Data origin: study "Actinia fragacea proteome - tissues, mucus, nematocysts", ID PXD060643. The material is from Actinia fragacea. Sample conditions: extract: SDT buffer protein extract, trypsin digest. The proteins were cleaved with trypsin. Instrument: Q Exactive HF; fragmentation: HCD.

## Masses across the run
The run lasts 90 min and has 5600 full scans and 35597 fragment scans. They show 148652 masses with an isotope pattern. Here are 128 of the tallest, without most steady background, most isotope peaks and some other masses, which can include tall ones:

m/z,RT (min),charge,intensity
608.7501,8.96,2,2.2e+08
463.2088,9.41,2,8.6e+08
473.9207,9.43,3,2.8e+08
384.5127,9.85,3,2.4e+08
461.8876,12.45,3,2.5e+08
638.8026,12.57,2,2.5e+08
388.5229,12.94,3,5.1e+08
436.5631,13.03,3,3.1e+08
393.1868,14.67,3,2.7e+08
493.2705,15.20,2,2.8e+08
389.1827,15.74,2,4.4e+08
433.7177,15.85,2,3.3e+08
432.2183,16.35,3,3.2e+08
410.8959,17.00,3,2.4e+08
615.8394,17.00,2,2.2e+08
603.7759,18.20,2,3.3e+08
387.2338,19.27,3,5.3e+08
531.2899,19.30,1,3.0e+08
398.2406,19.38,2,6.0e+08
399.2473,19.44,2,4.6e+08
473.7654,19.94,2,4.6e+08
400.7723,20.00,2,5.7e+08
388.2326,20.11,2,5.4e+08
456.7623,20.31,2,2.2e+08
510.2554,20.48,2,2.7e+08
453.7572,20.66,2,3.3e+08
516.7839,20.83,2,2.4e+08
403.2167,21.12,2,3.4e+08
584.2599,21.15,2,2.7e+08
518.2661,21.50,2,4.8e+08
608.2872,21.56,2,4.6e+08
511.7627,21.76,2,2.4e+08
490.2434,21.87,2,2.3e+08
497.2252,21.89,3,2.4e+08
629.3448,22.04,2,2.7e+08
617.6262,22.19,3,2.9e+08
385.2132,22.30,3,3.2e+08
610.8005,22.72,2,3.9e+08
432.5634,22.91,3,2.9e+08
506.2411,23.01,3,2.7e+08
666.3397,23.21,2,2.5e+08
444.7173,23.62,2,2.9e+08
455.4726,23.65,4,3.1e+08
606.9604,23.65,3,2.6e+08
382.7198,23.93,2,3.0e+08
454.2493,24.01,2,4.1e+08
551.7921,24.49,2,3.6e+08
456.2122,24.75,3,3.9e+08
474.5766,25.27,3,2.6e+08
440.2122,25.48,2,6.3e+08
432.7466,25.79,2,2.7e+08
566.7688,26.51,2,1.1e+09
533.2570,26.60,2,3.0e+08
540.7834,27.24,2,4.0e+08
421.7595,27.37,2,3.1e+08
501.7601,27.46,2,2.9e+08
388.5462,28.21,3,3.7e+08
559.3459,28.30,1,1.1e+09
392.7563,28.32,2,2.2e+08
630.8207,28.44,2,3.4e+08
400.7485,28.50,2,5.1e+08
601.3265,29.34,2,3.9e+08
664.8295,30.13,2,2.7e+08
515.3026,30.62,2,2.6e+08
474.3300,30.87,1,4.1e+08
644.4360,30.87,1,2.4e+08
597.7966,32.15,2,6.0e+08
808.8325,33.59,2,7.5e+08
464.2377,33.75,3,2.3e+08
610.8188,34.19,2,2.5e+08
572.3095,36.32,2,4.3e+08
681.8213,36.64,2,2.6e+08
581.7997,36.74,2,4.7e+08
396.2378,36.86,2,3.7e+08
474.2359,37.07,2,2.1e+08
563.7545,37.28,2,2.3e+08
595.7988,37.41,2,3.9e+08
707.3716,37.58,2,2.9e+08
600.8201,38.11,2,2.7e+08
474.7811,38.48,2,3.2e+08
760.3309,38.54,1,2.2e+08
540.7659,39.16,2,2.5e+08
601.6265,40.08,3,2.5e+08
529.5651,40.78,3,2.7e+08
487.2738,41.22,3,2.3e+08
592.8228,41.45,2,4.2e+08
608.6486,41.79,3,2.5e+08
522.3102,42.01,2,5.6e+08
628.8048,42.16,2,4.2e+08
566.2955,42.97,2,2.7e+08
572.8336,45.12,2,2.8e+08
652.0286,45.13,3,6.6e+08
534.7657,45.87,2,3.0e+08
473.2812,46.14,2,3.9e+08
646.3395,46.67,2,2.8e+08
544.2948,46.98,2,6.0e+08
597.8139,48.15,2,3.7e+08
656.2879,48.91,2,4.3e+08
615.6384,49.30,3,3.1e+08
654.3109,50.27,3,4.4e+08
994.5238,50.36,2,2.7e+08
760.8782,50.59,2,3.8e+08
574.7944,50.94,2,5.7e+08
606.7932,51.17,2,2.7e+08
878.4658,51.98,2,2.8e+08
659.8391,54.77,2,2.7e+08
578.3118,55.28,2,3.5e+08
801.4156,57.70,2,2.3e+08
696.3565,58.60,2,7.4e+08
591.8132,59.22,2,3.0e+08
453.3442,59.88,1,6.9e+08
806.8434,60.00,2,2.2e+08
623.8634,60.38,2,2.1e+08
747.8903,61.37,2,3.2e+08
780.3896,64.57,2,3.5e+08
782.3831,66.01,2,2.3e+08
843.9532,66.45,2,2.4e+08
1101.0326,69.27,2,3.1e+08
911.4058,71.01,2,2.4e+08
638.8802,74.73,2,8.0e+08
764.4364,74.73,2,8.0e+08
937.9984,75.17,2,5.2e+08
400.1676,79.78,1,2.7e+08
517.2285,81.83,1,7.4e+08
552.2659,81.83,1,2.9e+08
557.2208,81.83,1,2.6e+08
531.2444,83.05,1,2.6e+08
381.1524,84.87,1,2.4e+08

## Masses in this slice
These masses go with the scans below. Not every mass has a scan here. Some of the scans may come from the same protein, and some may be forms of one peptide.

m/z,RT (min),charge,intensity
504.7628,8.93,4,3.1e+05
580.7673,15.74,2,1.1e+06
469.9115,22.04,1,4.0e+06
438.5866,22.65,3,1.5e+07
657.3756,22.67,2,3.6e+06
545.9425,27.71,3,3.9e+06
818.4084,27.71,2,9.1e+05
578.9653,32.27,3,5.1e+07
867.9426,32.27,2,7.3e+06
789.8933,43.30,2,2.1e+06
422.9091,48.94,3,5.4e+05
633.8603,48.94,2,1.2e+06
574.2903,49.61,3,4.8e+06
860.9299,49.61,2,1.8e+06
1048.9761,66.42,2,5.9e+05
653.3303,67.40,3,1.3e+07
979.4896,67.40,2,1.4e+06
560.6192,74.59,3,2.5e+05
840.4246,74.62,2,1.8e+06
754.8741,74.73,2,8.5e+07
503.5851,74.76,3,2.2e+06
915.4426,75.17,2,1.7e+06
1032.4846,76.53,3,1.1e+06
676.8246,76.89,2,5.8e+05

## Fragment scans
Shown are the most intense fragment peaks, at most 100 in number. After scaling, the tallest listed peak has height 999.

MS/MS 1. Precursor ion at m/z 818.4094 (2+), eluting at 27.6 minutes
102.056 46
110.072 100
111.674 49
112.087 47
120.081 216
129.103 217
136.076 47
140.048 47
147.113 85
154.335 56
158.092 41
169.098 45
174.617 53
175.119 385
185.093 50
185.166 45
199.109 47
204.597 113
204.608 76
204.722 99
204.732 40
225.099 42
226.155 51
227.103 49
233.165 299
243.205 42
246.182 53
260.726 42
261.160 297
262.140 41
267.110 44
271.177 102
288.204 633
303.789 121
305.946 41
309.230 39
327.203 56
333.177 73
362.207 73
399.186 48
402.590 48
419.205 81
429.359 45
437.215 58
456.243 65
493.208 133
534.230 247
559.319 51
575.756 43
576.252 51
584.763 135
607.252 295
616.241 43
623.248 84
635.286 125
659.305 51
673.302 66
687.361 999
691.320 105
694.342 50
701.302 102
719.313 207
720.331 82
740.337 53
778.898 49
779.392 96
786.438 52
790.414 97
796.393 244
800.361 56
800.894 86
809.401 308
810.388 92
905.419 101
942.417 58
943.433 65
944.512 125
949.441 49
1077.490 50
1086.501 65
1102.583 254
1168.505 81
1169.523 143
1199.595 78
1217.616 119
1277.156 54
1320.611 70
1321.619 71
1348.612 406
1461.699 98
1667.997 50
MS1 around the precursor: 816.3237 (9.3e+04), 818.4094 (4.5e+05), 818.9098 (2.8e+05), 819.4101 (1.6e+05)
Peak identities: [(175.119, "y1 +R"), (288.204, "y2 +L"), (559.319, "y5 +AAE"), (786.438, "y7 +VQ"), (944.512, "y9 +GT"), (1102.583, "y11 +GT"), (1217.616, "y12 +D"), (687.361, "y13++ +R"), (419.205, "b3 +FDR"), (534.230, "b4 +D"), (949.441, "b9"), (1077.490, "b10 +Q"), (1348.612, "b13 +AAE"), (1461.699, "b14 +L"), (158.092, "y1-NH3"), (271.177, "y2-NH3"), (1199.595, "y12-H2O"), (1320.611, "a13"), (809.401, "precursor-H2O++"), (102.056, "Imm-E"), (112.087, "Imm-R-NH3"), (120.081, "Imm-F"), (1321.619, "a13 isotope")]
Proposed peptide: FDRDGTGTVQAAELR
Reliability: confident, 99%
Other candidates: none close
Protein: Myosin-2 essential light chain-like (LOC116297489, A0A6P8I212, Actinia tenebrosa)

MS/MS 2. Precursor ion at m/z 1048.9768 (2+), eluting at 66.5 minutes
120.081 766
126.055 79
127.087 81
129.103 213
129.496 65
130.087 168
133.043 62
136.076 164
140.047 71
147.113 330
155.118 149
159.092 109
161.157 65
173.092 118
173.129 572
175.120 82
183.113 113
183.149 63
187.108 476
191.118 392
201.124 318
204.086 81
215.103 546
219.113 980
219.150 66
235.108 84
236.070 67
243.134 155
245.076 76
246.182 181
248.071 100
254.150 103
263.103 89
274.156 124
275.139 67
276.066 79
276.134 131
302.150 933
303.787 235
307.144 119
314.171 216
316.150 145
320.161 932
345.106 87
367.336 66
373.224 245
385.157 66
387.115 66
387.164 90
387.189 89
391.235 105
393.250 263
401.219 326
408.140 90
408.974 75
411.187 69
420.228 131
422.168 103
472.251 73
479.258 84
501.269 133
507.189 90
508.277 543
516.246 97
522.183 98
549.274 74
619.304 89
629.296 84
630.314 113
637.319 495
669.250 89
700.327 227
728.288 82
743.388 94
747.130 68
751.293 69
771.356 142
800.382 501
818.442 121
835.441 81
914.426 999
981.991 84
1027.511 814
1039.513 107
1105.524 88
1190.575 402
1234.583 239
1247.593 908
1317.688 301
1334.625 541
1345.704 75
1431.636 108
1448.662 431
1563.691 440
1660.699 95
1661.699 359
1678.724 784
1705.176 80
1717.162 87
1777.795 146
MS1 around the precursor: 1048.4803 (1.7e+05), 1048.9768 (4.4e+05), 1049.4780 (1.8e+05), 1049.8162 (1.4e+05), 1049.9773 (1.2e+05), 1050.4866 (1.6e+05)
Peak identities: [(147.113, "y1 +K"), (246.182, "y2 +V"), (393.250, "y3 +F"), (508.277, "y4 +D"), (637.319, "y5 +E"), (800.382, "y6 +Y"), (914.426, "y7 +N"), (1027.511, "y8 +I"), (1190.575, "y9 +Y"), (1247.593, "y10 +G"), (1334.625, "y11 +S"), (1448.662, "y12 +N"), (1563.691, "y13 +D"), (1678.724, "y14 +D"), (1777.795, "y15 +V"), (219.113, "b2 +FA"), (320.161, "b3 +T"), (129.103, "y1-H2O"), (130.087, "y1-NH3"), (619.304, "y5-H2O"), (1431.636, "y12-NH3"), (1661.699, "y14-NH3"), (302.150, "b3-H2O"), (401.219, "b4-H2O"), (516.246, "b5-H2O"), (191.118, "a2"), (173.092, "AT internal"), (173.129, "TV-CO internal"), (183.113, "TV-H2O internal"), (187.108, "VD-CO internal"), (201.124, "TV internal"), (215.103, "VD internal"), (235.108, "DF-CO internal"), (245.076, "ED internal"), (263.103, "DF internal"), (316.150, "TVD internal"), (345.106, "DDN internal"), (387.189, "ATVD internal"), (408.140, "YED internal"), (422.168, "NSGY internal"), (522.183, "NYED internal"), (120.081, "Imm-F"), (136.076, "Imm-Y")]
Proposed peptide: FATVDDNSGYINYEDFVK
Reliability: confident, 99%
Other candidates: none close
Protein: Myosin-2 essential light chain-like (LOC116297489, A0A6P8I212, Actinia tenebrosa)

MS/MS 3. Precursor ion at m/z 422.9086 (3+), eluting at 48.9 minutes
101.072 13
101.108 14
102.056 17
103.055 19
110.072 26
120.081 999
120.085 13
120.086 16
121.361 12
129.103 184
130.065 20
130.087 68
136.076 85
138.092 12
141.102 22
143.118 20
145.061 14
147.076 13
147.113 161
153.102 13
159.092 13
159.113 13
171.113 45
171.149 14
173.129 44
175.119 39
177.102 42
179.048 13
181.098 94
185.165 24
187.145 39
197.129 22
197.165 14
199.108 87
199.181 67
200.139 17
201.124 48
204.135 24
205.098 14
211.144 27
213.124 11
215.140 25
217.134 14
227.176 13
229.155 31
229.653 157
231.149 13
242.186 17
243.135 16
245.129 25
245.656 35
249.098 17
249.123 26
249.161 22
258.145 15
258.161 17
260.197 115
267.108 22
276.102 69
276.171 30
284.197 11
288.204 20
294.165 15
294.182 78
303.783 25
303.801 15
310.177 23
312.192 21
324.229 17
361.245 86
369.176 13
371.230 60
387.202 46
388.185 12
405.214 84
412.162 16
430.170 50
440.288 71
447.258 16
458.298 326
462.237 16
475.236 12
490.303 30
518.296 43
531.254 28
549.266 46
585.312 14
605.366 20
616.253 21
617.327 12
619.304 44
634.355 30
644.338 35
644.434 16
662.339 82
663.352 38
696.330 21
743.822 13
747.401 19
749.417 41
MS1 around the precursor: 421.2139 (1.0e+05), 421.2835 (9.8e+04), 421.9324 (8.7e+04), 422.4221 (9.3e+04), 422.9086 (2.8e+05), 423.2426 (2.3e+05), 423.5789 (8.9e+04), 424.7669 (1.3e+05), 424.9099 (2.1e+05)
Peak identities: [(147.113, "y1 +K"), (260.197, "y2 +I"), (361.245, "y3 +T"), (458.298, "y4 +P"), (229.653, "y4++"), (605.366, "y5 +F"), (749.417, "y7 +SG"), (276.171, "b2 +KF"), (405.214, "b3 +E"), (518.296, "b4 +I"), (129.103, "y1-H2O"), (130.087, "y1-NH3"), (242.186, "y2-H2O"), (440.288, "y4-H2O"), (294.182, "y5-H2O++"), (258.161, "b2-H2O"), (387.202, "b3-H2O"), (388.185, "b3-NH3"), (294.165, "b5-H2O++"), (644.338, "b6-H2O"), (101.108, "a1"), (490.303, "a4"), (145.061, "SG internal"), (171.113, "PT-CO internal"), (173.129, "IS-CO internal"), (177.102, "GF-CO internal"), (181.098, "PT-H2O internal"), (187.145, "TI-CO internal"), (197.129, "TI-H2O internal"), (199.108, "PT internal"), (201.124, "IS internal"), (205.098, "GF internal"), (215.140, "TI internal"), (217.134, "FP-CO internal"), (243.135, "EI internal"), (245.129, "FP internal"), (258.145, "ISG internal"), (312.192, "PTI internal"), (102.056, "Imm-E"), (120.081, "Imm-F")]
Proposed peptide: KFEISGFPTIK
Reliability: confident, 99%
Other candidates: none close
Protein: Probable protein disulfide-isomerase A4 isoform X1 (LOC116305047, A0A6P8IXX3, Actinia tenebrosa)

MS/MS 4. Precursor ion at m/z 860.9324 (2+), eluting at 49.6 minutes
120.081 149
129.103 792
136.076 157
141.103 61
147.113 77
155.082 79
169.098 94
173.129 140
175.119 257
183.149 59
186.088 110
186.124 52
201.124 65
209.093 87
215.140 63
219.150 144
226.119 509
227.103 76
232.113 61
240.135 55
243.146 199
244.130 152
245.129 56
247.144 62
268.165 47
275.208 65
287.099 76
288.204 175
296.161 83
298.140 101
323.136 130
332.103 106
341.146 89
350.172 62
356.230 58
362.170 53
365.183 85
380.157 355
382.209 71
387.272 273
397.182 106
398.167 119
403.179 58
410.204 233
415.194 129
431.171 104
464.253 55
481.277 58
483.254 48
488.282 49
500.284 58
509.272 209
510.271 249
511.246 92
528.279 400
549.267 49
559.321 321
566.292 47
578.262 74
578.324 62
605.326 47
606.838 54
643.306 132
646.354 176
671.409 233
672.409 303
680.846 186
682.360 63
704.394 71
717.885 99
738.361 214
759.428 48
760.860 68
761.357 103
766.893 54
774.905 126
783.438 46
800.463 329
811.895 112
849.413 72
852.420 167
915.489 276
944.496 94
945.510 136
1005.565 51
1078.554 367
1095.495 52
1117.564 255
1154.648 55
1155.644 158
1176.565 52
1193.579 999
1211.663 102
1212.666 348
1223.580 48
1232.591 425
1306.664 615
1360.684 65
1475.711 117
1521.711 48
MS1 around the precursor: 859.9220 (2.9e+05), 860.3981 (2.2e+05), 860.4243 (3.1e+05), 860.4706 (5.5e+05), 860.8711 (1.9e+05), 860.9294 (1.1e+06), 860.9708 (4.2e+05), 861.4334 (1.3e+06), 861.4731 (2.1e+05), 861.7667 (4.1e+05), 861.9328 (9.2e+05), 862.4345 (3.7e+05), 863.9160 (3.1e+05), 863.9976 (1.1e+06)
Peak identities: [(175.119, "y1 +R"), (288.204, "y2 +L"), (387.272, "y3 +V"), (559.321, "y5 +GD"), (672.409, "y6 +I"), (800.463, "y7 +Q"), (915.489, "y8 +D"), (1078.554, "y9 +Y"), (1193.579, "y10 +D"), (1306.664, "y11 +I"), (717.885, "y12++ +K"), (774.905, "y13++ +N"), (287.099, "b3 +GDN"), (415.194, "b4 +K"), (528.279, "b5 +I"), (643.306, "b6 +D"), (783.438, "y7-NH3"), (1176.565, "y10-NH3"), (397.182, "b4-H2O"), (398.167, "b4-NH3"), (510.271, "b5-H2O"), (511.246, "b5-NH3"), (500.284, "a5"), (852.420, "precursor-NH3++"), (356.230, "NKI internal"), (136.076, "Imm-Y")]
Proposed peptide: GDNKIDYDQIGDVLR
Reliability: confident, 99%
Other candidates: none close
Protein: Myosin-2 essential light chain-like (LOC116297489, A0A6P8I212, Actinia tenebrosa)

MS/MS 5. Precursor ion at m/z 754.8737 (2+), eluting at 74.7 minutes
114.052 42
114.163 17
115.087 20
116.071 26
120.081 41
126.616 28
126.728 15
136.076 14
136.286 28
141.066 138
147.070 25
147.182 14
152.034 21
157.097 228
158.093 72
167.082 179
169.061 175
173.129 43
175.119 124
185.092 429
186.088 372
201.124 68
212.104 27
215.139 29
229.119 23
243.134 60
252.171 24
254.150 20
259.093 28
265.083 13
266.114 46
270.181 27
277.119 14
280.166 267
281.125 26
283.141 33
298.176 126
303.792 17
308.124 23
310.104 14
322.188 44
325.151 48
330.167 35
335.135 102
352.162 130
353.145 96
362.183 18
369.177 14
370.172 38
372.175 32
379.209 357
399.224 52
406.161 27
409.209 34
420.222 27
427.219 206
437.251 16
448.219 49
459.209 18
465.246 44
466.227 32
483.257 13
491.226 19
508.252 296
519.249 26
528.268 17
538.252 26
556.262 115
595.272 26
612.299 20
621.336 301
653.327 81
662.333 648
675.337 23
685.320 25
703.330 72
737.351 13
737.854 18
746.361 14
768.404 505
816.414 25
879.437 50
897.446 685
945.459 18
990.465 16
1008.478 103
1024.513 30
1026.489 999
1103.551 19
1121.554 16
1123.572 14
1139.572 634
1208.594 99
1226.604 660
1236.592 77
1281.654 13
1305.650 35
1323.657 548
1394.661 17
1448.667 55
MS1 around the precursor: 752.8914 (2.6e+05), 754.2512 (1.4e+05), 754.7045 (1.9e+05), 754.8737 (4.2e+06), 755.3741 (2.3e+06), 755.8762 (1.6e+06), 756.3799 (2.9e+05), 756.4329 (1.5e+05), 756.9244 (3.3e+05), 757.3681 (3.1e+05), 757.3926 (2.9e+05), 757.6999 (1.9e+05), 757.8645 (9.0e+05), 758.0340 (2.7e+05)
Peak identities: [(175.119, "y1 +R"), (322.188, "y2 +F"), (379.209, "y3 +G"), (508.252, "y4 +E"), (621.336, "y5 +I"), (768.404, "y6 +F"), (897.446, "y7 +E"), (1026.489, "y8 +E"), (1139.572, "y9 +L"), (1226.604, "y10 +S"), (1323.657, "y11 +P"), (662.333, "y11++"), (186.088, "b2 +AN"), (283.141, "b3 +P"), (370.172, "b4 +S"), (483.257, "b5 +L"), (612.299, "b6 +E"), (362.183, "y3-NH3"), (491.226, "y4-NH3"), (879.437, "y7-H2O"), (1008.478, "y8-H2O"), (1121.554, "y9-H2O"), (1208.594, "y10-H2O"), (1305.650, "y11-H2O"), (653.327, "y11-H2O++"), (169.061, "b2-NH3"), (266.114, "b3-NH3"), (352.162, "b4-H2O"), (353.145, "b4-NH3"), (465.246, "b5-H2O"), (466.227, "b5-NH3"), (595.272, "b6-NH3"), (158.093, "a2"), (746.361, "precursor-NH3++"), (157.097, "PS-CO internal"), (167.082, "PS-H2O internal"), (173.129, "SL-CO internal"), (185.092, "PS internal"), (201.124, "SL internal"), (212.104, "NP internal"), (215.139, "LE-CO internal"), (243.134, "LE internal"), (259.093, "EE internal"), (277.119, "EF internal"), (280.166, "PSL-H2O internal"), (298.176, "PSL internal"), (330.167, "SLE internal"), (372.175, "LEE internal"), (406.161, "EEF internal"), (427.219, "PSLE internal"), (459.209, "SLEE internal"), (519.249, "LEEF internal"), (556.262, "PSLEE internal"), (703.330, "PSLEEF internal"), (120.081, "Imm-F")]
Proposed peptide: ANPSLEEFIEGFR
Reliability: confident, 99%
Other candidates: none close
Protein: Myosin-2 essential light chain-like (LOC116297489, A0A6P8I212, Actinia tenebrosa)

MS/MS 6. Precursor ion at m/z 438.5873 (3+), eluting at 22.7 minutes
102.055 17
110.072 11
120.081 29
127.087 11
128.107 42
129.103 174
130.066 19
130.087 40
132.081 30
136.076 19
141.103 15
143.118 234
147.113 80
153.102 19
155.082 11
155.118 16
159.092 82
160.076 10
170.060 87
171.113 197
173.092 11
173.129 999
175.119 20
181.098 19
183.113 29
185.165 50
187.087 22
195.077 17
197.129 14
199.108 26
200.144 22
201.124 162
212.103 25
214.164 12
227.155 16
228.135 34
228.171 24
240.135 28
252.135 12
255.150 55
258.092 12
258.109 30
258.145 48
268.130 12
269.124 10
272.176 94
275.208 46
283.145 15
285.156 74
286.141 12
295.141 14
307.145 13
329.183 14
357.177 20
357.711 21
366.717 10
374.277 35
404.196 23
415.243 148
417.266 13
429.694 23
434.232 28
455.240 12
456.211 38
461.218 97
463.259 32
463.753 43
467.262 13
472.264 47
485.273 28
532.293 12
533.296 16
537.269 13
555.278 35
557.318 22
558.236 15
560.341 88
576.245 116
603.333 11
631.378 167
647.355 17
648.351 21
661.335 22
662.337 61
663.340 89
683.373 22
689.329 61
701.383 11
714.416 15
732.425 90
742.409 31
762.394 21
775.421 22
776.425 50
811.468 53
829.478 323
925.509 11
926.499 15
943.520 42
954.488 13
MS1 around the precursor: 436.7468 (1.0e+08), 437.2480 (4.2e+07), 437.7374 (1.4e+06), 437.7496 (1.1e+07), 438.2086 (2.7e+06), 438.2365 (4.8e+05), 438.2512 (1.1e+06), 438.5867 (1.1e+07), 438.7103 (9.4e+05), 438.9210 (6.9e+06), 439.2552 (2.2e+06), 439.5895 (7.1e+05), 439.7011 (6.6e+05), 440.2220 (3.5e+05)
Peak identities: [(147.113, "y1 +K"), (275.208, "y2 +K"), (374.277, "y3 +V"), (560.341, "y5 +GE"), (631.378, "y6 +A"), (732.425, "y7 +T"), (366.717, "y7++"), (829.478, "y8 +P"), (415.243, "y8++"), (943.520, "y9 +N"), (472.264, "y9++"), (557.318, "y11++ +GL"), (201.124, "b2 +SL"), (258.145, "b3 +G"), (485.273, "b5 +LN"), (683.373, "b7 +PT"), (129.103, "y1-H2O"), (130.087, "y1-NH3"), (714.416, "y7-H2O"), (357.711, "y7-H2O++"), (811.468, "y8-H2O"), (925.509, "y9-H2O"), (926.499, "y9-NH3"), (463.259, "y9-H2O++"), (463.753, "y9-NH3++"), (183.113, "b2-H2O"), (240.135, "b3-H2O"), (467.262, "b5-H2O"), (173.129, "a2"), (143.118, "LG-CO internal"), (155.082, "TA-H2O internal"), (171.113, "LG internal"), (173.092, "TA internal"), (181.098, "PT-H2O internal"), (199.108, "PT internal"), (212.103, "NP internal"), (228.135, "LN internal"), (228.171, "VK internal"), (258.109, "AGE internal"), (268.130, "GEV-H2O internal"), (285.156, "GLN internal"), (286.141, "GEV internal"), (357.177, "AGEV internal"), (456.211, "PTAGE internal"), (555.278, "PTAGEV internal"), (102.055, "Imm-E")]
Proposed peptide: SLGLNPTAGEVKK
Reliability: confident, 99%
Other candidates: none close
Protein: Myosin-2 essential light chain-like (LOC116297489, A0A6P8I212, Actinia tenebrosa)
Probably mixed in: WIDGPC[Carbamidomethyl]K [z=2] - y2 307.145, y3 404.196, y4 461.218, y5 576.245, y6 689.329

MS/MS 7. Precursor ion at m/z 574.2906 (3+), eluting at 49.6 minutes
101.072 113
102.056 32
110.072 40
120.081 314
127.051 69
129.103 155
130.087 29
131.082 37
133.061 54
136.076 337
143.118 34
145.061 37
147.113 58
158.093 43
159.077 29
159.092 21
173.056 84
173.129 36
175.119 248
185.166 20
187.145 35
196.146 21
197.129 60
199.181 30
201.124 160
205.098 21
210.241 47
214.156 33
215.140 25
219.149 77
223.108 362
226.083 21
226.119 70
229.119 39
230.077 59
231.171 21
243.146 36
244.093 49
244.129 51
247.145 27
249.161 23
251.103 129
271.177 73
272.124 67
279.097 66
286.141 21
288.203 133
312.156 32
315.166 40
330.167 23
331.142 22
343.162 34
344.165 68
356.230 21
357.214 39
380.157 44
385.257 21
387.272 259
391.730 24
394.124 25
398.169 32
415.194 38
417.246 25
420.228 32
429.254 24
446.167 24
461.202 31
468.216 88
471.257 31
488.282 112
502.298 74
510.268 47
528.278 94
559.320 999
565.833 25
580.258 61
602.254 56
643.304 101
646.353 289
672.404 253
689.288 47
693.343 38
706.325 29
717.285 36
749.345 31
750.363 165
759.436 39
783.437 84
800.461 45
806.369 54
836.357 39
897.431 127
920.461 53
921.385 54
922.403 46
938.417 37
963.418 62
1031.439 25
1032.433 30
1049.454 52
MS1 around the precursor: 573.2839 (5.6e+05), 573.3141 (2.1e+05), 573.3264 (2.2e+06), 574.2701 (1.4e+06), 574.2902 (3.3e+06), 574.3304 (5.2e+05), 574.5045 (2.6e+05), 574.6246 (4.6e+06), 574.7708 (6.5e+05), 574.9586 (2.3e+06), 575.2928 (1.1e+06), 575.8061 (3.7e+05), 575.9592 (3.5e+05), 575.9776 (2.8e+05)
The same neutral mass as scan 4, in a different charge state and at about the same time. Shared peaks include scan 4's b5, b6, y1, y2, y3, y5, y6 and y7.
Peak identities: [(175.119, "y1 +R"), (288.203, "y2 +L"), (387.272, "y3 +V"), (502.298, "y4 +D"), (559.320, "y5 +G"), (672.404, "y6 +I"), (800.461, "y7 +Q"), (173.056, "b2 +GD"), (415.194, "b4 +NK"), (528.278, "b5 +I"), (643.304, "b6 +D"), (806.369, "b7 +Y"), (461.202, "b8++ +D"), (1049.454, "b9 +Q"), (158.093, "y1-NH3"), (271.177, "y2-NH3"), (783.437, "y7-NH3"), (391.730, "y7-H2O++"), (398.169, "b4-NH3"), (510.268, "b5-H2O"), (1031.439, "b9-H2O"), (1032.433, "b9-NH3"), (145.061, "a2"), (201.124, "ID-CO internal"), (229.119, "ID internal"), (230.077, "DN internal"), (243.146, "NK internal"), (244.093, "DQ internal"), (251.103, "DY-CO internal"), (272.124, "GDV internal"), (279.097, "DY internal"), (286.141, "IGD internal"), (356.230, "NKI internal"), (357.214, "KID internal"), (394.124, "DYD internal"), (471.257, "DNKI internal"), (101.072, "Imm-Q"), (136.076, "Imm-Y")]
Proposed peptide: GDNKIDYDQIGDVLR
Reliability: confident, 99%
Other candidates: none close
Protein: Myosin-2 essential light chain-like (LOC116297489, A0A6P8I212, Actinia tenebrosa)

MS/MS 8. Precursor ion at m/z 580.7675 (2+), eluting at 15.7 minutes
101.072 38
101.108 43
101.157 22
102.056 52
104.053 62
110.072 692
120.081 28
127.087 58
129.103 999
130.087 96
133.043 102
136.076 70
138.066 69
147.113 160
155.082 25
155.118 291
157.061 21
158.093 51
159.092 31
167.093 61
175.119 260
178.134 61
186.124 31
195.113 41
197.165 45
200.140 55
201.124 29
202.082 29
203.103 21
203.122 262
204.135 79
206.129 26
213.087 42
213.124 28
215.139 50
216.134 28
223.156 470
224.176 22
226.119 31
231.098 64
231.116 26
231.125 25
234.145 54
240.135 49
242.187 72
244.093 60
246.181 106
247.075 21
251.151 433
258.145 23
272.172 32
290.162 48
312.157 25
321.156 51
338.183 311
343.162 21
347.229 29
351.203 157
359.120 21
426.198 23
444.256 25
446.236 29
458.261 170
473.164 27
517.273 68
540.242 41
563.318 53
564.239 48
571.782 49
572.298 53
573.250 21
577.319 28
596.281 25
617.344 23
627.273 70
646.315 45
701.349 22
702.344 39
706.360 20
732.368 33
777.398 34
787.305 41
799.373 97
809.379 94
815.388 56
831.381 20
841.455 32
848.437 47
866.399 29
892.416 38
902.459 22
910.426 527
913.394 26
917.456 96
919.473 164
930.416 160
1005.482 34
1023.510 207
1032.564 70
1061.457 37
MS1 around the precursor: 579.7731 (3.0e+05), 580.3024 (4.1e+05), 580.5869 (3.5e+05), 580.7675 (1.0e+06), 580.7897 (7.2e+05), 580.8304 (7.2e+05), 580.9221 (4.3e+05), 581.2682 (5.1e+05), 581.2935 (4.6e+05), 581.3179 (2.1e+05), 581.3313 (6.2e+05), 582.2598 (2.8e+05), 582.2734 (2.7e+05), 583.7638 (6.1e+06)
Peak identities: [(147.113, "y1 +K"), (246.181, "y2 +V"), (458.261, "y4 +PD"), (572.298, "y5 +N"), (701.349, "y6 +E"), (815.388, "y7 +N"), (930.416, "y8 +D"), (1061.457, "y9 +M"), (231.116, "b2 +VM"), (129.103, "y1-H2O"), (130.087, "y1-NH3"), (913.394, "y8-NH3"), (203.122, "a2"), (101.108, "Imm-K"), (102.056, "Imm-E"), (104.053, "Imm-M")]
Proposed peptide: VMDNENPDVK
Reliability: probable, 90%
Other candidates: none close
Protein: Probable protein disulfide-isomerase A4 isoform X1 (LOC116305047, A0A6P8IXX3, Actinia tenebrosa)
Probably mixed in: HLTYENVER [z=2] - y1 175.119, b2 251.151, y4 517.273, y5 646.315, y6 809.379, y7 910.426, y8 1023.510

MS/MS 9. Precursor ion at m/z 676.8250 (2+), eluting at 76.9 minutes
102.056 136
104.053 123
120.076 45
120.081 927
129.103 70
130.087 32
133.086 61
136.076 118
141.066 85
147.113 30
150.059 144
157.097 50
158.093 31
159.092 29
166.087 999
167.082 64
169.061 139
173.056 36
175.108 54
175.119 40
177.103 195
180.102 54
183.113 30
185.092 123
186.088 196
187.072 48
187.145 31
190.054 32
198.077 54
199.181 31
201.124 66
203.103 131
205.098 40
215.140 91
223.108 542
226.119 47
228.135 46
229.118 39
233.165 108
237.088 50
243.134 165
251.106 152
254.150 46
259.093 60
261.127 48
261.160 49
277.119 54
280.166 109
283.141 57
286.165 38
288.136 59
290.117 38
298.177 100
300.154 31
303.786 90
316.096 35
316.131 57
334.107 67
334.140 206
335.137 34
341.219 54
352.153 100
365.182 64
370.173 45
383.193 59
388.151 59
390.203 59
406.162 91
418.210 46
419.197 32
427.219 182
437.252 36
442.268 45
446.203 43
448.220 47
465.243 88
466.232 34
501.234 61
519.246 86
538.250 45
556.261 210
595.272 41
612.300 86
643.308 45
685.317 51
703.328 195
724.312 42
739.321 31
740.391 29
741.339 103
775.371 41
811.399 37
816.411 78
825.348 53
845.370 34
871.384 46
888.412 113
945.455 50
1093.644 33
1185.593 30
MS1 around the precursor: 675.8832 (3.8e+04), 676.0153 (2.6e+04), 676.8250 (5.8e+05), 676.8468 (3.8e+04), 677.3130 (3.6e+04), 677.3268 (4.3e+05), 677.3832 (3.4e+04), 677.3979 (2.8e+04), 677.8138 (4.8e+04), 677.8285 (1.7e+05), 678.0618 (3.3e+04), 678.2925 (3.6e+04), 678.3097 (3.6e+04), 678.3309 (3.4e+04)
Compared with scan 5, the neutral mass is about 156.10 Da lighter. The peaks in common include scan 5's b2, b3, b4 and b6. Shifted by that mass: that scan's y2 to 166.087 (y1 here), y3 to 223.108 (y2 here), y4 to 352.153 (y3 here).
Peak identities: [(166.087, "y1 +F"), (223.108, "y2 +G"), (352.153, "y3 +E"), (186.088, "b2 +AN"), (283.141, "b3 +P"), (370.173, "b4 +S"), (612.300, "b6 +LE"), (741.339, "b7 +E"), (888.412, "b8 +F"), (205.098, "y2-H2O"), (334.140, "y3-H2O"), (169.061, "b2-NH3"), (466.232, "b5-NH3"), (595.272, "b6-NH3"), (724.312, "b7-NH3"), (871.384, "b8-NH3"), (158.093, "a2"), (157.097, "PS-CO internal"), (167.082, "PS-H2O internal"), (183.113, "SL-H2O internal"), (185.092, "PS internal"), (187.072, "EG internal"), (201.124, "SL internal"), (215.140, "LE-CO internal"), (233.165, "FI-CO internal"), (243.134, "LE internal"), (259.093, "EE internal"), (261.160, "FI internal"), (277.119, "EF internal"), (280.166, "PSL-H2O internal"), (298.177, "PSL internal"), (300.154, "IEG internal"), (388.151, "EEF-H2O internal"), (390.203, "EFI internal"), (406.162, "EEF internal"), (427.219, "PSLE internal"), (519.246, "LEEF internal"), (556.261, "PSLEE internal"), (703.328, "PSLEEF internal"), (102.056, "Imm-E"), (120.081, "Imm-F")]
Proposed peptide: ANPSLEEFIEGF
Reliability: confident, 99%
Other candidates: none close
Protein: Myosin-2 essential light chain-like (LOC116297489, A0A6P8I212, Actinia tenebrosa)

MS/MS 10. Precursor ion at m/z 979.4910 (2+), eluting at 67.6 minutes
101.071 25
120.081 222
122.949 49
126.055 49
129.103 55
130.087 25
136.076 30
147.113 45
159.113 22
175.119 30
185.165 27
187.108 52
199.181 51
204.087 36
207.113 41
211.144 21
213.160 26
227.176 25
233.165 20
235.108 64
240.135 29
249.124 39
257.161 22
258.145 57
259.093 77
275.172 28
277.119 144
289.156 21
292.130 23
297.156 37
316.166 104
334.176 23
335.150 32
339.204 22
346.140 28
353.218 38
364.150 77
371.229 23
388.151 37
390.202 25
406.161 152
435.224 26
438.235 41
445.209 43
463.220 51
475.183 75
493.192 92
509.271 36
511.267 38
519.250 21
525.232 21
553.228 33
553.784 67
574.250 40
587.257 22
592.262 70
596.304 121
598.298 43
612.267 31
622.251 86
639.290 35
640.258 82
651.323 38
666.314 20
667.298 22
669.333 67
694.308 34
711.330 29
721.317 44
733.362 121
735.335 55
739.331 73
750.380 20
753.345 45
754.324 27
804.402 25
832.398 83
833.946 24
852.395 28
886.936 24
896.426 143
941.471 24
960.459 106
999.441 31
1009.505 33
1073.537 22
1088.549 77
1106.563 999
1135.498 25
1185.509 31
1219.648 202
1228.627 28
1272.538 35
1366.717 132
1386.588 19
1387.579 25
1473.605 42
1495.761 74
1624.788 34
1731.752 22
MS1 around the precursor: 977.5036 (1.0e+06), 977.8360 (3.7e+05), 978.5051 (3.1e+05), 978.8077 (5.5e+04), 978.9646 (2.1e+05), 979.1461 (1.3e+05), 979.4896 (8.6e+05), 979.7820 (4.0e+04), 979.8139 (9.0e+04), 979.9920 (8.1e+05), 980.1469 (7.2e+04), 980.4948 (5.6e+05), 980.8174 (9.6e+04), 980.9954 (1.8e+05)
Peak identities: [(147.113, "y1 +K"), (275.172, "y2 +Q"), (438.235, "y3 +Y"), (509.271, "y4 +A"), (596.304, "y5 +S"), (733.362, "y6 +H"), (896.426, "y7 +Y"), (1009.505, "y8 +I"), (1106.563, "y9 +P"), (553.784, "y9++"), (1219.648, "y10 +L"), (1366.717, "y11 +F"), (1495.761, "y12 +E"), (1624.788, "y13 +E"), (187.108, "b2 +VS"), (334.176, "b3 +F"), (463.220, "b4 +E"), (592.262, "b5 +E"), (739.331, "b6 +F"), (129.103, "y1-H2O"), (130.087, "y1-NH3"), (257.161, "y2-H2O"), (258.145, "y2-NH3"), (1088.549, "y9-H2O"), (316.166, "b3-H2O"), (445.209, "b4-H2O"), (574.250, "b5-H2O"), (721.317, "b6-H2O"), (159.113, "a2"), (435.224, "a4"), (207.113, "SF-CO internal"), (211.144, "LP internal"), (235.108, "SF internal"), (249.124, "FE-CO internal"), (259.093, "EE internal"), (277.119, "FE internal"), (292.130, "YQ internal"), (346.140, "SFE-H2O internal"), (364.150, "SFE internal"), (388.151, "FEE-H2O internal"), (390.202, "EFL internal"), (406.161, "FEE internal"), (493.192, "SFEE internal"), (511.267, "PIYH internal"), (553.228, "FEEF internal"), (598.298, "PIYHS internal"), (669.333, "PIYHSA internal"), (101.071, "Imm-Q"), (120.081, "Imm-F"), (136.076, "Imm-Y")]
Proposed peptide: VSFEEFLPIYHSAYQK
Reliability: confident, 99%
Other candidates: none close
Protein: Myosin-2 essential light chain-like (LOC116297489, A0A6P8I212, Actinia tenebrosa)

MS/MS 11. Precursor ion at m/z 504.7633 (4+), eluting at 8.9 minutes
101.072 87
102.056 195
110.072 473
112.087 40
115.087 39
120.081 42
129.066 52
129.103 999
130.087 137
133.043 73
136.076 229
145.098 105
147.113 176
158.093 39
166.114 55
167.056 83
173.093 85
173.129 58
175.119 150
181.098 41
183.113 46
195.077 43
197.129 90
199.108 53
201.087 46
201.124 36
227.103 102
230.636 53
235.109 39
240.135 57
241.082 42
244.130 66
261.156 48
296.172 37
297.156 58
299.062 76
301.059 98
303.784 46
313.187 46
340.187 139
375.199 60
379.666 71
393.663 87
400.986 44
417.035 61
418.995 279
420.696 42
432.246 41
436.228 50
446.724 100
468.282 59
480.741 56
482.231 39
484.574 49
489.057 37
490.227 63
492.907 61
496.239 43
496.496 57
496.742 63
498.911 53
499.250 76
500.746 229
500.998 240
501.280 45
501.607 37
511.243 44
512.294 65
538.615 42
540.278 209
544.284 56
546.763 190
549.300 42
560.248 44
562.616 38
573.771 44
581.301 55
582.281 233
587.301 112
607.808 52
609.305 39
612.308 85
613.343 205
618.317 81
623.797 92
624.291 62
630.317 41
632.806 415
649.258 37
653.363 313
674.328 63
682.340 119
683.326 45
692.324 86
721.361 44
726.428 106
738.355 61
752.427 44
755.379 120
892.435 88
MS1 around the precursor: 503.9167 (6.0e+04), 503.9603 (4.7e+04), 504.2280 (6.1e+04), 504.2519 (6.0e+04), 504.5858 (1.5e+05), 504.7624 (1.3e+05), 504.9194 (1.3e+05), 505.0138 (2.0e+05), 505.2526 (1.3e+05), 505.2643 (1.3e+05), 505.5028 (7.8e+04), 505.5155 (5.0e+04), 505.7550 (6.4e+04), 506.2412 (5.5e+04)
Peak identities: [(147.113, "y1 +K"), (261.156, "y2 +N"), (375.199, "y3 +N"), (490.227, "y4 +D"), (618.317, "y5 +K"), (755.379, "y6 +H"), (892.435, "y7 +H"), (446.724, "y7++"), (511.243, "y8++ +E"), (546.763, "y9++ +A"), (582.281, "y10++ +A"), (632.806, "y11++ +T"), (682.340, "y12++ +V"), (540.278, "b5"), (653.363, "b6 +I"), (752.427, "b7 +V"), (129.103, "y1-H2O"), (130.087, "y1-NH3"), (244.130, "y2-NH3"), (738.355, "y6-NH3"), (573.771, "y10-NH3++"), (623.797, "y11-H2O++"), (624.291, "y11-NH3++"), (296.172, "b3-H2O"), (297.156, "b3-NH3"), (158.093, "a2"), (340.187, "PEI internal"), (468.282, "KPEI internal"), (102.056, "Imm-E"), (110.072, "Imm-H")]
Proposed peptide: NAKPEIVTAAEHHKDNNK
Reliability: confident, 99%
Other candidates: none close
Protein: Probable protein disulfide-isomerase A4 isoform X1 (LOC116305047, A0A6P8IXX3, Actinia tenebrosa)

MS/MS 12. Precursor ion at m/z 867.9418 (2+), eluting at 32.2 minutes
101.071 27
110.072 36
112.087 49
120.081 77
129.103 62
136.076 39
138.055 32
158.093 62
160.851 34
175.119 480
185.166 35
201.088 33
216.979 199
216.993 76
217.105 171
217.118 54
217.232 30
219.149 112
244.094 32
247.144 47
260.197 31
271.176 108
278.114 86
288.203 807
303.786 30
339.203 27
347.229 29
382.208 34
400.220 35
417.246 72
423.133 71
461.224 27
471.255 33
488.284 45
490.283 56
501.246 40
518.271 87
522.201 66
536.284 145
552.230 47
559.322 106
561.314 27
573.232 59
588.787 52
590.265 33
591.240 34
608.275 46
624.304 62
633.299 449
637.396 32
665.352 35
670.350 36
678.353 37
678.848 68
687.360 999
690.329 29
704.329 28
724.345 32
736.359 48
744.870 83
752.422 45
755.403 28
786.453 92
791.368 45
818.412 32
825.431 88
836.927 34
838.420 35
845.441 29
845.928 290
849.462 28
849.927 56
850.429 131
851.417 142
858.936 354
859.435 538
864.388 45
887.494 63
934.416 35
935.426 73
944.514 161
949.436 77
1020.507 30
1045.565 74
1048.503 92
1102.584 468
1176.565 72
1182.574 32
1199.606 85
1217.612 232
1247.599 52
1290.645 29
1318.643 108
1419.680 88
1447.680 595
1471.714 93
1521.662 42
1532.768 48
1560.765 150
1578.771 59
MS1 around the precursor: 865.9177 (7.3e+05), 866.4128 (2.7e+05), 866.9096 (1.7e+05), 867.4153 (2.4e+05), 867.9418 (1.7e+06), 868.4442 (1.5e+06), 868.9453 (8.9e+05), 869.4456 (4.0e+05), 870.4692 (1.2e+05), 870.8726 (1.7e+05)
Relative to scan 1, this peptide measures about 99.06 Da heavier. Recurring here: that scan's y1, y2, y5, y7, y9, y11, y12 and y13++. Moved by the same mass: that scan's b3 to 518.271 (b4 here), b4 to 633.299 (b5 here), b9 to 1048.503 (b10 here), b10 to 1176.565 (b11 here), b13 to 1447.680 (b14 here).
Peak identities: [(175.119, "y1 +R"), (288.203, "y2 +L"), (417.246, "y3 +E"), (488.284, "y4 +A"), (559.322, "y5 +A"), (786.453, "y7 +VQ"), (887.494, "y8 +T"), (944.514, "y9 +G"), (1045.565, "y10 +T"), (1102.584, "y11 +G"), (1217.612, "y12 +D"), (687.360, "y13++ +R"), (744.870, "y14++ +D"), (818.412, "y15++ +F"), (247.144, "b2 +VF"), (518.271, "b4 +DR"), (633.299, "b5 +D"), (791.368, "b7 +GT"), (949.436, "b9 +GT"), (1048.503, "b10 +V"), (1176.565, "b11 +Q"), (588.787, "b11++"), (1247.599, "b12 +A"), (624.304, "b12++"), (1318.643, "b13 +A"), (1447.680, "b14 +E"), (724.345, "b14++"), (1560.765, "b15 +L"), (158.093, "y1-NH3"), (271.176, "y2-NH3"), (400.220, "y3-NH3"), (471.255, "y4-NH3"), (670.350, "y6-NH3"), (1199.606, "y12-H2O"), (678.353, "y13-H2O++"), (678.848, "y13-NH3++"), (1471.714, "y14-NH3"), (736.359, "y14-NH3++"), (501.246, "b4-NH3"), (219.149, "a2"), (1020.507, "a10"), (1290.645, "a13"), (1419.680, "a14"), (1532.768, "a15"), (858.936, "precursor-H2O++"), (859.435, "precursor-NH3++"), (201.088, "AE internal"), (101.071, "Imm-Q"), (112.087, "Imm-R-NH3"), (120.081, "Imm-F")]
Proposed peptide: VFDRDGTGTVQAAELR
Reliability: confident, 99%
Other candidates: none close
Protein: Myosin-2 essential light chain-like (LOC116297489, A0A6P8I212, Actinia tenebrosa)

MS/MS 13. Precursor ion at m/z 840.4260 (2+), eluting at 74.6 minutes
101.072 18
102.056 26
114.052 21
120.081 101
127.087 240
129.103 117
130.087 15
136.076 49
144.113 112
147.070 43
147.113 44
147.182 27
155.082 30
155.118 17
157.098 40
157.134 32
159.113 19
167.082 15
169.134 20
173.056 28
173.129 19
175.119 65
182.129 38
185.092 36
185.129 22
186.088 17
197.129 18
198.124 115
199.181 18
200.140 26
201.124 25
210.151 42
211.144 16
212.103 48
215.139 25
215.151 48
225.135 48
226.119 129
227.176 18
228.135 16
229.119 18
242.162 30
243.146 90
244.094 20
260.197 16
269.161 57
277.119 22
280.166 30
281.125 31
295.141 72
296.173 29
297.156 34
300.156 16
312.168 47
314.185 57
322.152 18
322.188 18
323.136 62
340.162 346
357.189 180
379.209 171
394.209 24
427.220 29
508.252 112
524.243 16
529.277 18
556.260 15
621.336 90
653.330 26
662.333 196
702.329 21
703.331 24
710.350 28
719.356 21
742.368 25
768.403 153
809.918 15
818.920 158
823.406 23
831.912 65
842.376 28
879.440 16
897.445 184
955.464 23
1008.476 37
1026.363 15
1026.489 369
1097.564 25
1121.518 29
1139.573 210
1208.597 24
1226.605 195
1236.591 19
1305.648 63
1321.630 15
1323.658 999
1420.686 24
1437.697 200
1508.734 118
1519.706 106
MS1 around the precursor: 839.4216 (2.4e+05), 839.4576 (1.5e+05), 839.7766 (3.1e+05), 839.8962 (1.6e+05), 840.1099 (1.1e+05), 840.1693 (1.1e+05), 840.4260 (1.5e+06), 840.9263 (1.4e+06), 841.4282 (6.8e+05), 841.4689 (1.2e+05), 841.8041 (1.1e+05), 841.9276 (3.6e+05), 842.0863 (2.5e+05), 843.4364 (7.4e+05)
Relative to scan 5, the neutral mass is about 171.10 Da heavier. Shared peaks include scan 5's y5, y6, y7, y8, y9, y10, y11 and y11++. Moved by the same mass: scan 5's b2 to 357.189 (b3 here).
Peak identities: [(175.119, "y1 +R"), (322.188, "y2 +F"), (379.209, "y3 +G"), (508.252, "y4 +E"), (621.336, "y5 +I"), (768.403, "y6 +F"), (897.445, "y7 +E"), (1026.489, "y8 +E"), (1139.573, "y9 +L"), (1226.605, "y10 +S"), (1323.658, "y11 +P"), (662.333, "y11++"), (1437.697, "y12 +N"), (719.356, "y12++"), (1508.734, "y13 +A"), (243.146, "b2 +[Carbamyl]-KA"), (357.189, "b3 +N"), (879.440, "y7-H2O"), (1008.476, "y8-H2O"), (1208.597, "y10-H2O"), (1305.648, "y11-H2O"), (653.330, "y11-H2O++"), (1420.686, "y12-NH3"), (710.350, "y12-H2O++"), (225.135, "b2-H2O"), (226.119, "b2-NH3"), (340.162, "b3-NH3"), (524.243, "b5-NH3"), (144.113, "a1"), (215.151, "a2"), (831.912, "precursor-NH3++"), (157.098, "PS-CO internal"), (167.082, "PS-H2O internal"), (173.129, "SL-CO internal"), (185.092, "PS internal"), (186.088, "AN internal"), (201.124, "SL internal"), (212.103, "NP internal"), (277.119, "EF internal"), (300.156, "IEG internal"), (427.220, "PSLE internal"), (556.260, "PSLEE internal"), (703.331, "PSLEEF internal"), (102.056, "Imm-E"), (120.081, "Imm-F")]
Proposed peptide: [Carbamyl]-KANPSLEEFIEGFR
Reliability: probable, 85%
Other candidates: none close
Protein: Myosin-2 essential light chain-like (LOC116297489, A0A6P8I212, Actinia tenebrosa)

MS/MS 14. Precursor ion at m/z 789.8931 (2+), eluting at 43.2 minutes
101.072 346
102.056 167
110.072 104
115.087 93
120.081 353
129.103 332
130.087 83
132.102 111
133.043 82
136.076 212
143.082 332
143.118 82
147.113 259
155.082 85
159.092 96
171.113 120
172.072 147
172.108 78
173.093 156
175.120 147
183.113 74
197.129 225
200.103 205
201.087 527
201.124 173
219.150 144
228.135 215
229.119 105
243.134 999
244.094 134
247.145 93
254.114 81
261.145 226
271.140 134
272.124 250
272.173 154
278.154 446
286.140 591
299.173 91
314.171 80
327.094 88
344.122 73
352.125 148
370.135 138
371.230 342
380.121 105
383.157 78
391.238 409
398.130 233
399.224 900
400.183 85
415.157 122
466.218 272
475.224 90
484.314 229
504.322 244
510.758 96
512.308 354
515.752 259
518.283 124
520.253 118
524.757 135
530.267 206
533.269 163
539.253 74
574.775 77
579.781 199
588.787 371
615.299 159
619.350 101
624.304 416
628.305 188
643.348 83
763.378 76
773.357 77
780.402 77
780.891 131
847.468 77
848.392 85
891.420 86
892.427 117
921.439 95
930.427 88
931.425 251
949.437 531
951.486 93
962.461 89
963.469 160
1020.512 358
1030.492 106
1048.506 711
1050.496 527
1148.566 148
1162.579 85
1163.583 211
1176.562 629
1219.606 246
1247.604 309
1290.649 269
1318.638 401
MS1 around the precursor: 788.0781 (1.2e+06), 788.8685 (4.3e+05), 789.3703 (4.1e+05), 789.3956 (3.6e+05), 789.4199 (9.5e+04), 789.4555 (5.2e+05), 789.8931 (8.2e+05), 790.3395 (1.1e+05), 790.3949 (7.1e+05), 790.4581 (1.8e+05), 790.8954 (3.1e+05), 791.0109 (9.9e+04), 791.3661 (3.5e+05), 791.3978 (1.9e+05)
Compared with scan 12, the neutral mass is about 156.10 Da lighter. Shared peaks include scan 12's b2, b9, b10, b11, b11++, b12, b12++ and b13. Shifted by that mass: scan 12's y2 to 132.102 (y1 here), y3 to 261.145 (y2 here).
Peak identities: [(132.102, "y1 +L"), (261.145, "y2 +E"), (247.145, "b2 +VF"), (848.392, "b8"), (949.437, "b9 +T"), (475.224, "b9++"), (1048.506, "b10 +V"), (524.757, "b10++"), (1176.562, "b11 +Q"), (588.787, "b11++"), (1247.604, "b12 +A"), (624.304, "b12++"), (1318.638, "b13 +A"), (243.134, "y2-H2O"), (314.171, "y3-H2O"), (773.357, "b7-H2O"), (931.425, "b9-H2O"), (466.218, "b9-H2O++"), (1030.492, "b10-H2O"), (515.752, "b10-H2O++"), (579.781, "b11-H2O++"), (219.150, "a2"), (921.439, "a9"), (1020.512, "a10"), (1148.566, "a11"), (1219.606, "a12"), (1290.649, "a13"), (780.891, "precursor-H2O++"), (254.114, "AAE-H2O internal"), (271.140, "QAA internal"), (272.124, "AAE internal"), (299.173, "VQA internal"), (400.183, "QAAE internal"), (101.072, "Imm-Q"), (102.056, "Imm-E"), (120.081, "Imm-F")]
Proposed peptide: VFDRDGTGTVQAAEL
Reliability: confident, 99%
Other candidates: none close
Protein: Myosin-2 essential light chain-like (LOC116297489, A0A6P8I212, Actinia tenebrosa)

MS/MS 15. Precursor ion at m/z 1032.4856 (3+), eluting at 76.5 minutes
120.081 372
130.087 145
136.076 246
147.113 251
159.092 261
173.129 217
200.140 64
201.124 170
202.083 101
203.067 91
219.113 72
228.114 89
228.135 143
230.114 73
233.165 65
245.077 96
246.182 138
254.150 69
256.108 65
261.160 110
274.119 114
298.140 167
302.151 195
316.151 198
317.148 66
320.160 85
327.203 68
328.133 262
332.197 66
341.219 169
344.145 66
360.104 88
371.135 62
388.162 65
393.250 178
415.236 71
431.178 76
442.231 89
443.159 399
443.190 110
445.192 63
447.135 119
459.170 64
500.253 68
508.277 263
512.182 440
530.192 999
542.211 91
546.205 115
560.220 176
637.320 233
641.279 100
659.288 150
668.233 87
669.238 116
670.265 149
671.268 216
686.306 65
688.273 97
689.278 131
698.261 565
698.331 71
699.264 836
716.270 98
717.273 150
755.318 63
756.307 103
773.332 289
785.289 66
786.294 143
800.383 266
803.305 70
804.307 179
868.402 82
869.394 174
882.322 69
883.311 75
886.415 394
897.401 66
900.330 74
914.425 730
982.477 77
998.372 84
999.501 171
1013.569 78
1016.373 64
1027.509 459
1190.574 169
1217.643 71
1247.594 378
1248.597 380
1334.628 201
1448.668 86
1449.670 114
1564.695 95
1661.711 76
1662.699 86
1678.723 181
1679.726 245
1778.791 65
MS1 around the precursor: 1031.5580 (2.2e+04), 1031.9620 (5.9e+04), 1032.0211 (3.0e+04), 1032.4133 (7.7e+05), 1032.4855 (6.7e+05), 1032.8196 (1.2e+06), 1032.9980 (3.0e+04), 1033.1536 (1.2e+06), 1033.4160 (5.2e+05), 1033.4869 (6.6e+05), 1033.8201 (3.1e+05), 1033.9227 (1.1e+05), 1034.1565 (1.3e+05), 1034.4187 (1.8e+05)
Peak identities: no ion series assigned
Proposed peptide: not identified

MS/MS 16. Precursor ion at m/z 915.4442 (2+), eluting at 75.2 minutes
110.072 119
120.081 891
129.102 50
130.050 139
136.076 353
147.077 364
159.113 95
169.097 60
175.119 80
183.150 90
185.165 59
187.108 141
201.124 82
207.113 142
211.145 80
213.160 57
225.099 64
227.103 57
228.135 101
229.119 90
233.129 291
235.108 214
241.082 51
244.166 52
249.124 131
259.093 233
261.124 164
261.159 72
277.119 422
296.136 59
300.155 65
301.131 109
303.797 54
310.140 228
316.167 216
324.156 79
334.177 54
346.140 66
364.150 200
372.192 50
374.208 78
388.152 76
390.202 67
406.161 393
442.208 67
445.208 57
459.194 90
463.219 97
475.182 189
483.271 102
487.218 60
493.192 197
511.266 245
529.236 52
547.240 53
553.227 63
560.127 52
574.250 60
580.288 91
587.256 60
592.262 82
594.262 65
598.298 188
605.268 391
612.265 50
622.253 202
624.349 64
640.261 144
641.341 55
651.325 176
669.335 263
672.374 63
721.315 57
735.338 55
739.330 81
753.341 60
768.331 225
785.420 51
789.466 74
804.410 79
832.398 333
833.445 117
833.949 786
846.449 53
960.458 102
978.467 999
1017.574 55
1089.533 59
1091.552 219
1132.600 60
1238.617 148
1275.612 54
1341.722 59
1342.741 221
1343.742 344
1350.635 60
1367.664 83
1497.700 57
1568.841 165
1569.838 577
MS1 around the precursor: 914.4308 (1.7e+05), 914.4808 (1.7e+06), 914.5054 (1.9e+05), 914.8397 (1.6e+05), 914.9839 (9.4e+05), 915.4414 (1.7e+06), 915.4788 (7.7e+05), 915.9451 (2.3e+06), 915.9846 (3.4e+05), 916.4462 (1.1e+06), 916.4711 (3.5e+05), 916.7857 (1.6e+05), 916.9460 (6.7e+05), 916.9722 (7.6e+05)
Relative to scan 10, this peptide measures about 128.09 Da lighter. Shared peaks include scan 10's b2, b3, b4, b5 and b6. Moved by the same mass: that scan's y2 to 147.077 (y1 here), y3 to 310.140 (y2 here), y6 to 605.268 (y5 here), y7 to 768.331 (y6 here), y9 to 978.467 (y8 here).
Peak identities: [(147.077, "y1 +Q"), (310.140, "y2 +Y"), (605.268, "y5 +HSA"), (768.331, "y6 +Y"), (978.467, "y8 +PI"), (1091.552, "y9 +L"), (1238.617, "y10 +F"), (1367.664, "y11 +E"), (187.108, "b2 +VS"), (334.177, "b3 +F"), (463.219, "b4 +E"), (592.262, "b5 +E"), (739.330, "b6 +F"), (130.050, "y1-NH3"), (364.150, "y3-NH3"), (587.256, "y5-H2O"), (960.458, "y8-H2O"), (1350.635, "y11-NH3"), (169.097, "b2-H2O"), (316.167, "b3-H2O"), (445.208, "b4-H2O"), (574.250, "b5-H2O"), (721.315, "b6-H2O"), (159.113, "a2"), (296.136, "HSA internal"), (372.192, "EFL-H2O internal"), (374.208, "PIY internal"), (388.152, "FEE-H2O internal"), (390.202, "EFL internal"), (406.161, "FEE internal"), (493.192, "SFEE internal"), (511.266, "PIYH internal"), (553.227, "FEEF internal"), (598.298, "PIYHS internal"), (669.335, "PIYHSA internal"), (110.072, "Imm-H"), (120.081, "Imm-F"), (136.076, "Imm-Y")]
Proposed peptide: VSFEEFLPIYHSAYQ
Reliability: confident, 99%
Other candidates: none close
Protein: Myosin-2 essential light chain-like (LOC116297489, A0A6P8I212, Actinia tenebrosa)

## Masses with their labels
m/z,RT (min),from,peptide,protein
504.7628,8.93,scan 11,NAKPEIVTAAEHHKDNNK,Probable protein disulfide-isomerase A4 isoform X1 (A0A6P8IXX3)
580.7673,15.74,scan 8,VMDNENPDVK,Probable protein disulfide-isomerase A4 isoform X1 (A0A6P8IXX3)
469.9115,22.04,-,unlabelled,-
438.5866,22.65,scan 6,SLGLNPTAGEVKK,Myosin-2 essential light chain-like (A0A6P8I212)
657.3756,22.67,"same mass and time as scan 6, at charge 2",SLGLNPTAGEVKK,Myosin-2 essential light chain-like (A0A6P8I212)
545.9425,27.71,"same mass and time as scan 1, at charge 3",FDRDGTGTVQAAELR,Myosin-2 essential light chain-like (A0A6P8I212)
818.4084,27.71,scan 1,FDRDGTGTVQAAELR,Myosin-2 essential light chain-like (A0A6P8I212)
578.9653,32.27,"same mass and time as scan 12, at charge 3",VFDRDGTGTVQAAELR,Myosin-2 essential light chain-like (A0A6P8I212)
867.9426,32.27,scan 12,VFDRDGTGTVQAAELR,Myosin-2 essential light chain-like (A0A6P8I212)
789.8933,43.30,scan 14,VFDRDGTGTVQAAEL,Myosin-2 essential light chain-like (A0A6P8I212)
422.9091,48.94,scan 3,KFEISGFPTIK,Probable protein disulfide-isomerase A4 isoform X1 (A0A6P8IXX3)
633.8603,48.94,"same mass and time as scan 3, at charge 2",KFEISGFPTIK,Probable protein disulfide-isomerase A4 isoform X1 (A0A6P8IXX3)
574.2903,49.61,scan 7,GDNKIDYDQIGDVLR,Myosin-2 essential light chain-like (A0A6P8I212)
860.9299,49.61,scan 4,GDNKIDYDQIGDVLR,Myosin-2 essential light chain-like (A0A6P8I212)
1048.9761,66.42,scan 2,FATVDDNSGYINYEDFVK,Myosin-2 essential light chain-like (A0A6P8I212)
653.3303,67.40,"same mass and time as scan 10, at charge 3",VSFEEFLPIYHSAYQK,Myosin-2 essential light chain-like (A0A6P8I212)
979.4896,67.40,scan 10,VSFEEFLPIYHSAYQK,Myosin-2 essential light chain-like (A0A6P8I212)
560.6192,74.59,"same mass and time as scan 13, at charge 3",[Carbamyl]-KANPSLEEFIEGFR,Myosin-2 essential light chain-like (A0A6P8I212)
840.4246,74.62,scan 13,[Carbamyl]-KANPSLEEFIEGFR,Myosin-2 essential light chain-like (A0A6P8I212)
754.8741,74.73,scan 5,ANPSLEEFIEGFR,Myosin-2 essential light chain-like (A0A6P8I212)
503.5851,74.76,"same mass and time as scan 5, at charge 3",ANPSLEEFIEGFR,Myosin-2 essential light chain-like (A0A6P8I212)
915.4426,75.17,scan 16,VSFEEFLPIYHSAYQ,Myosin-2 essential light chain-like (A0A6P8I212)
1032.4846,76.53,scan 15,unlabelled,-
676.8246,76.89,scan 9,ANPSLEEFIEGF,Myosin-2 essential light chain-like (A0A6P8I212)

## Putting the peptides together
- Scans 1, 2, 4, 5, 6, 7, 9, 10, 12, 13, 14 and 16: 11 peptides of Myosin-2 essential light chain-like (LOC116297489, A0A6P8I212, Actinia tenebrosa). These scans cover residues 23-50, 60-105 and 124-141 of its 146 residues.
- Scans 3, 8 and 11: 3 peptides of Probable protein disulfide-isomerase A4 isoform X1 (LOC116305047, A0A6P8IXX3, Actinia tenebrosa). These scans cover residues 429-446, 587-597 and 818-827 of its 1111 residues.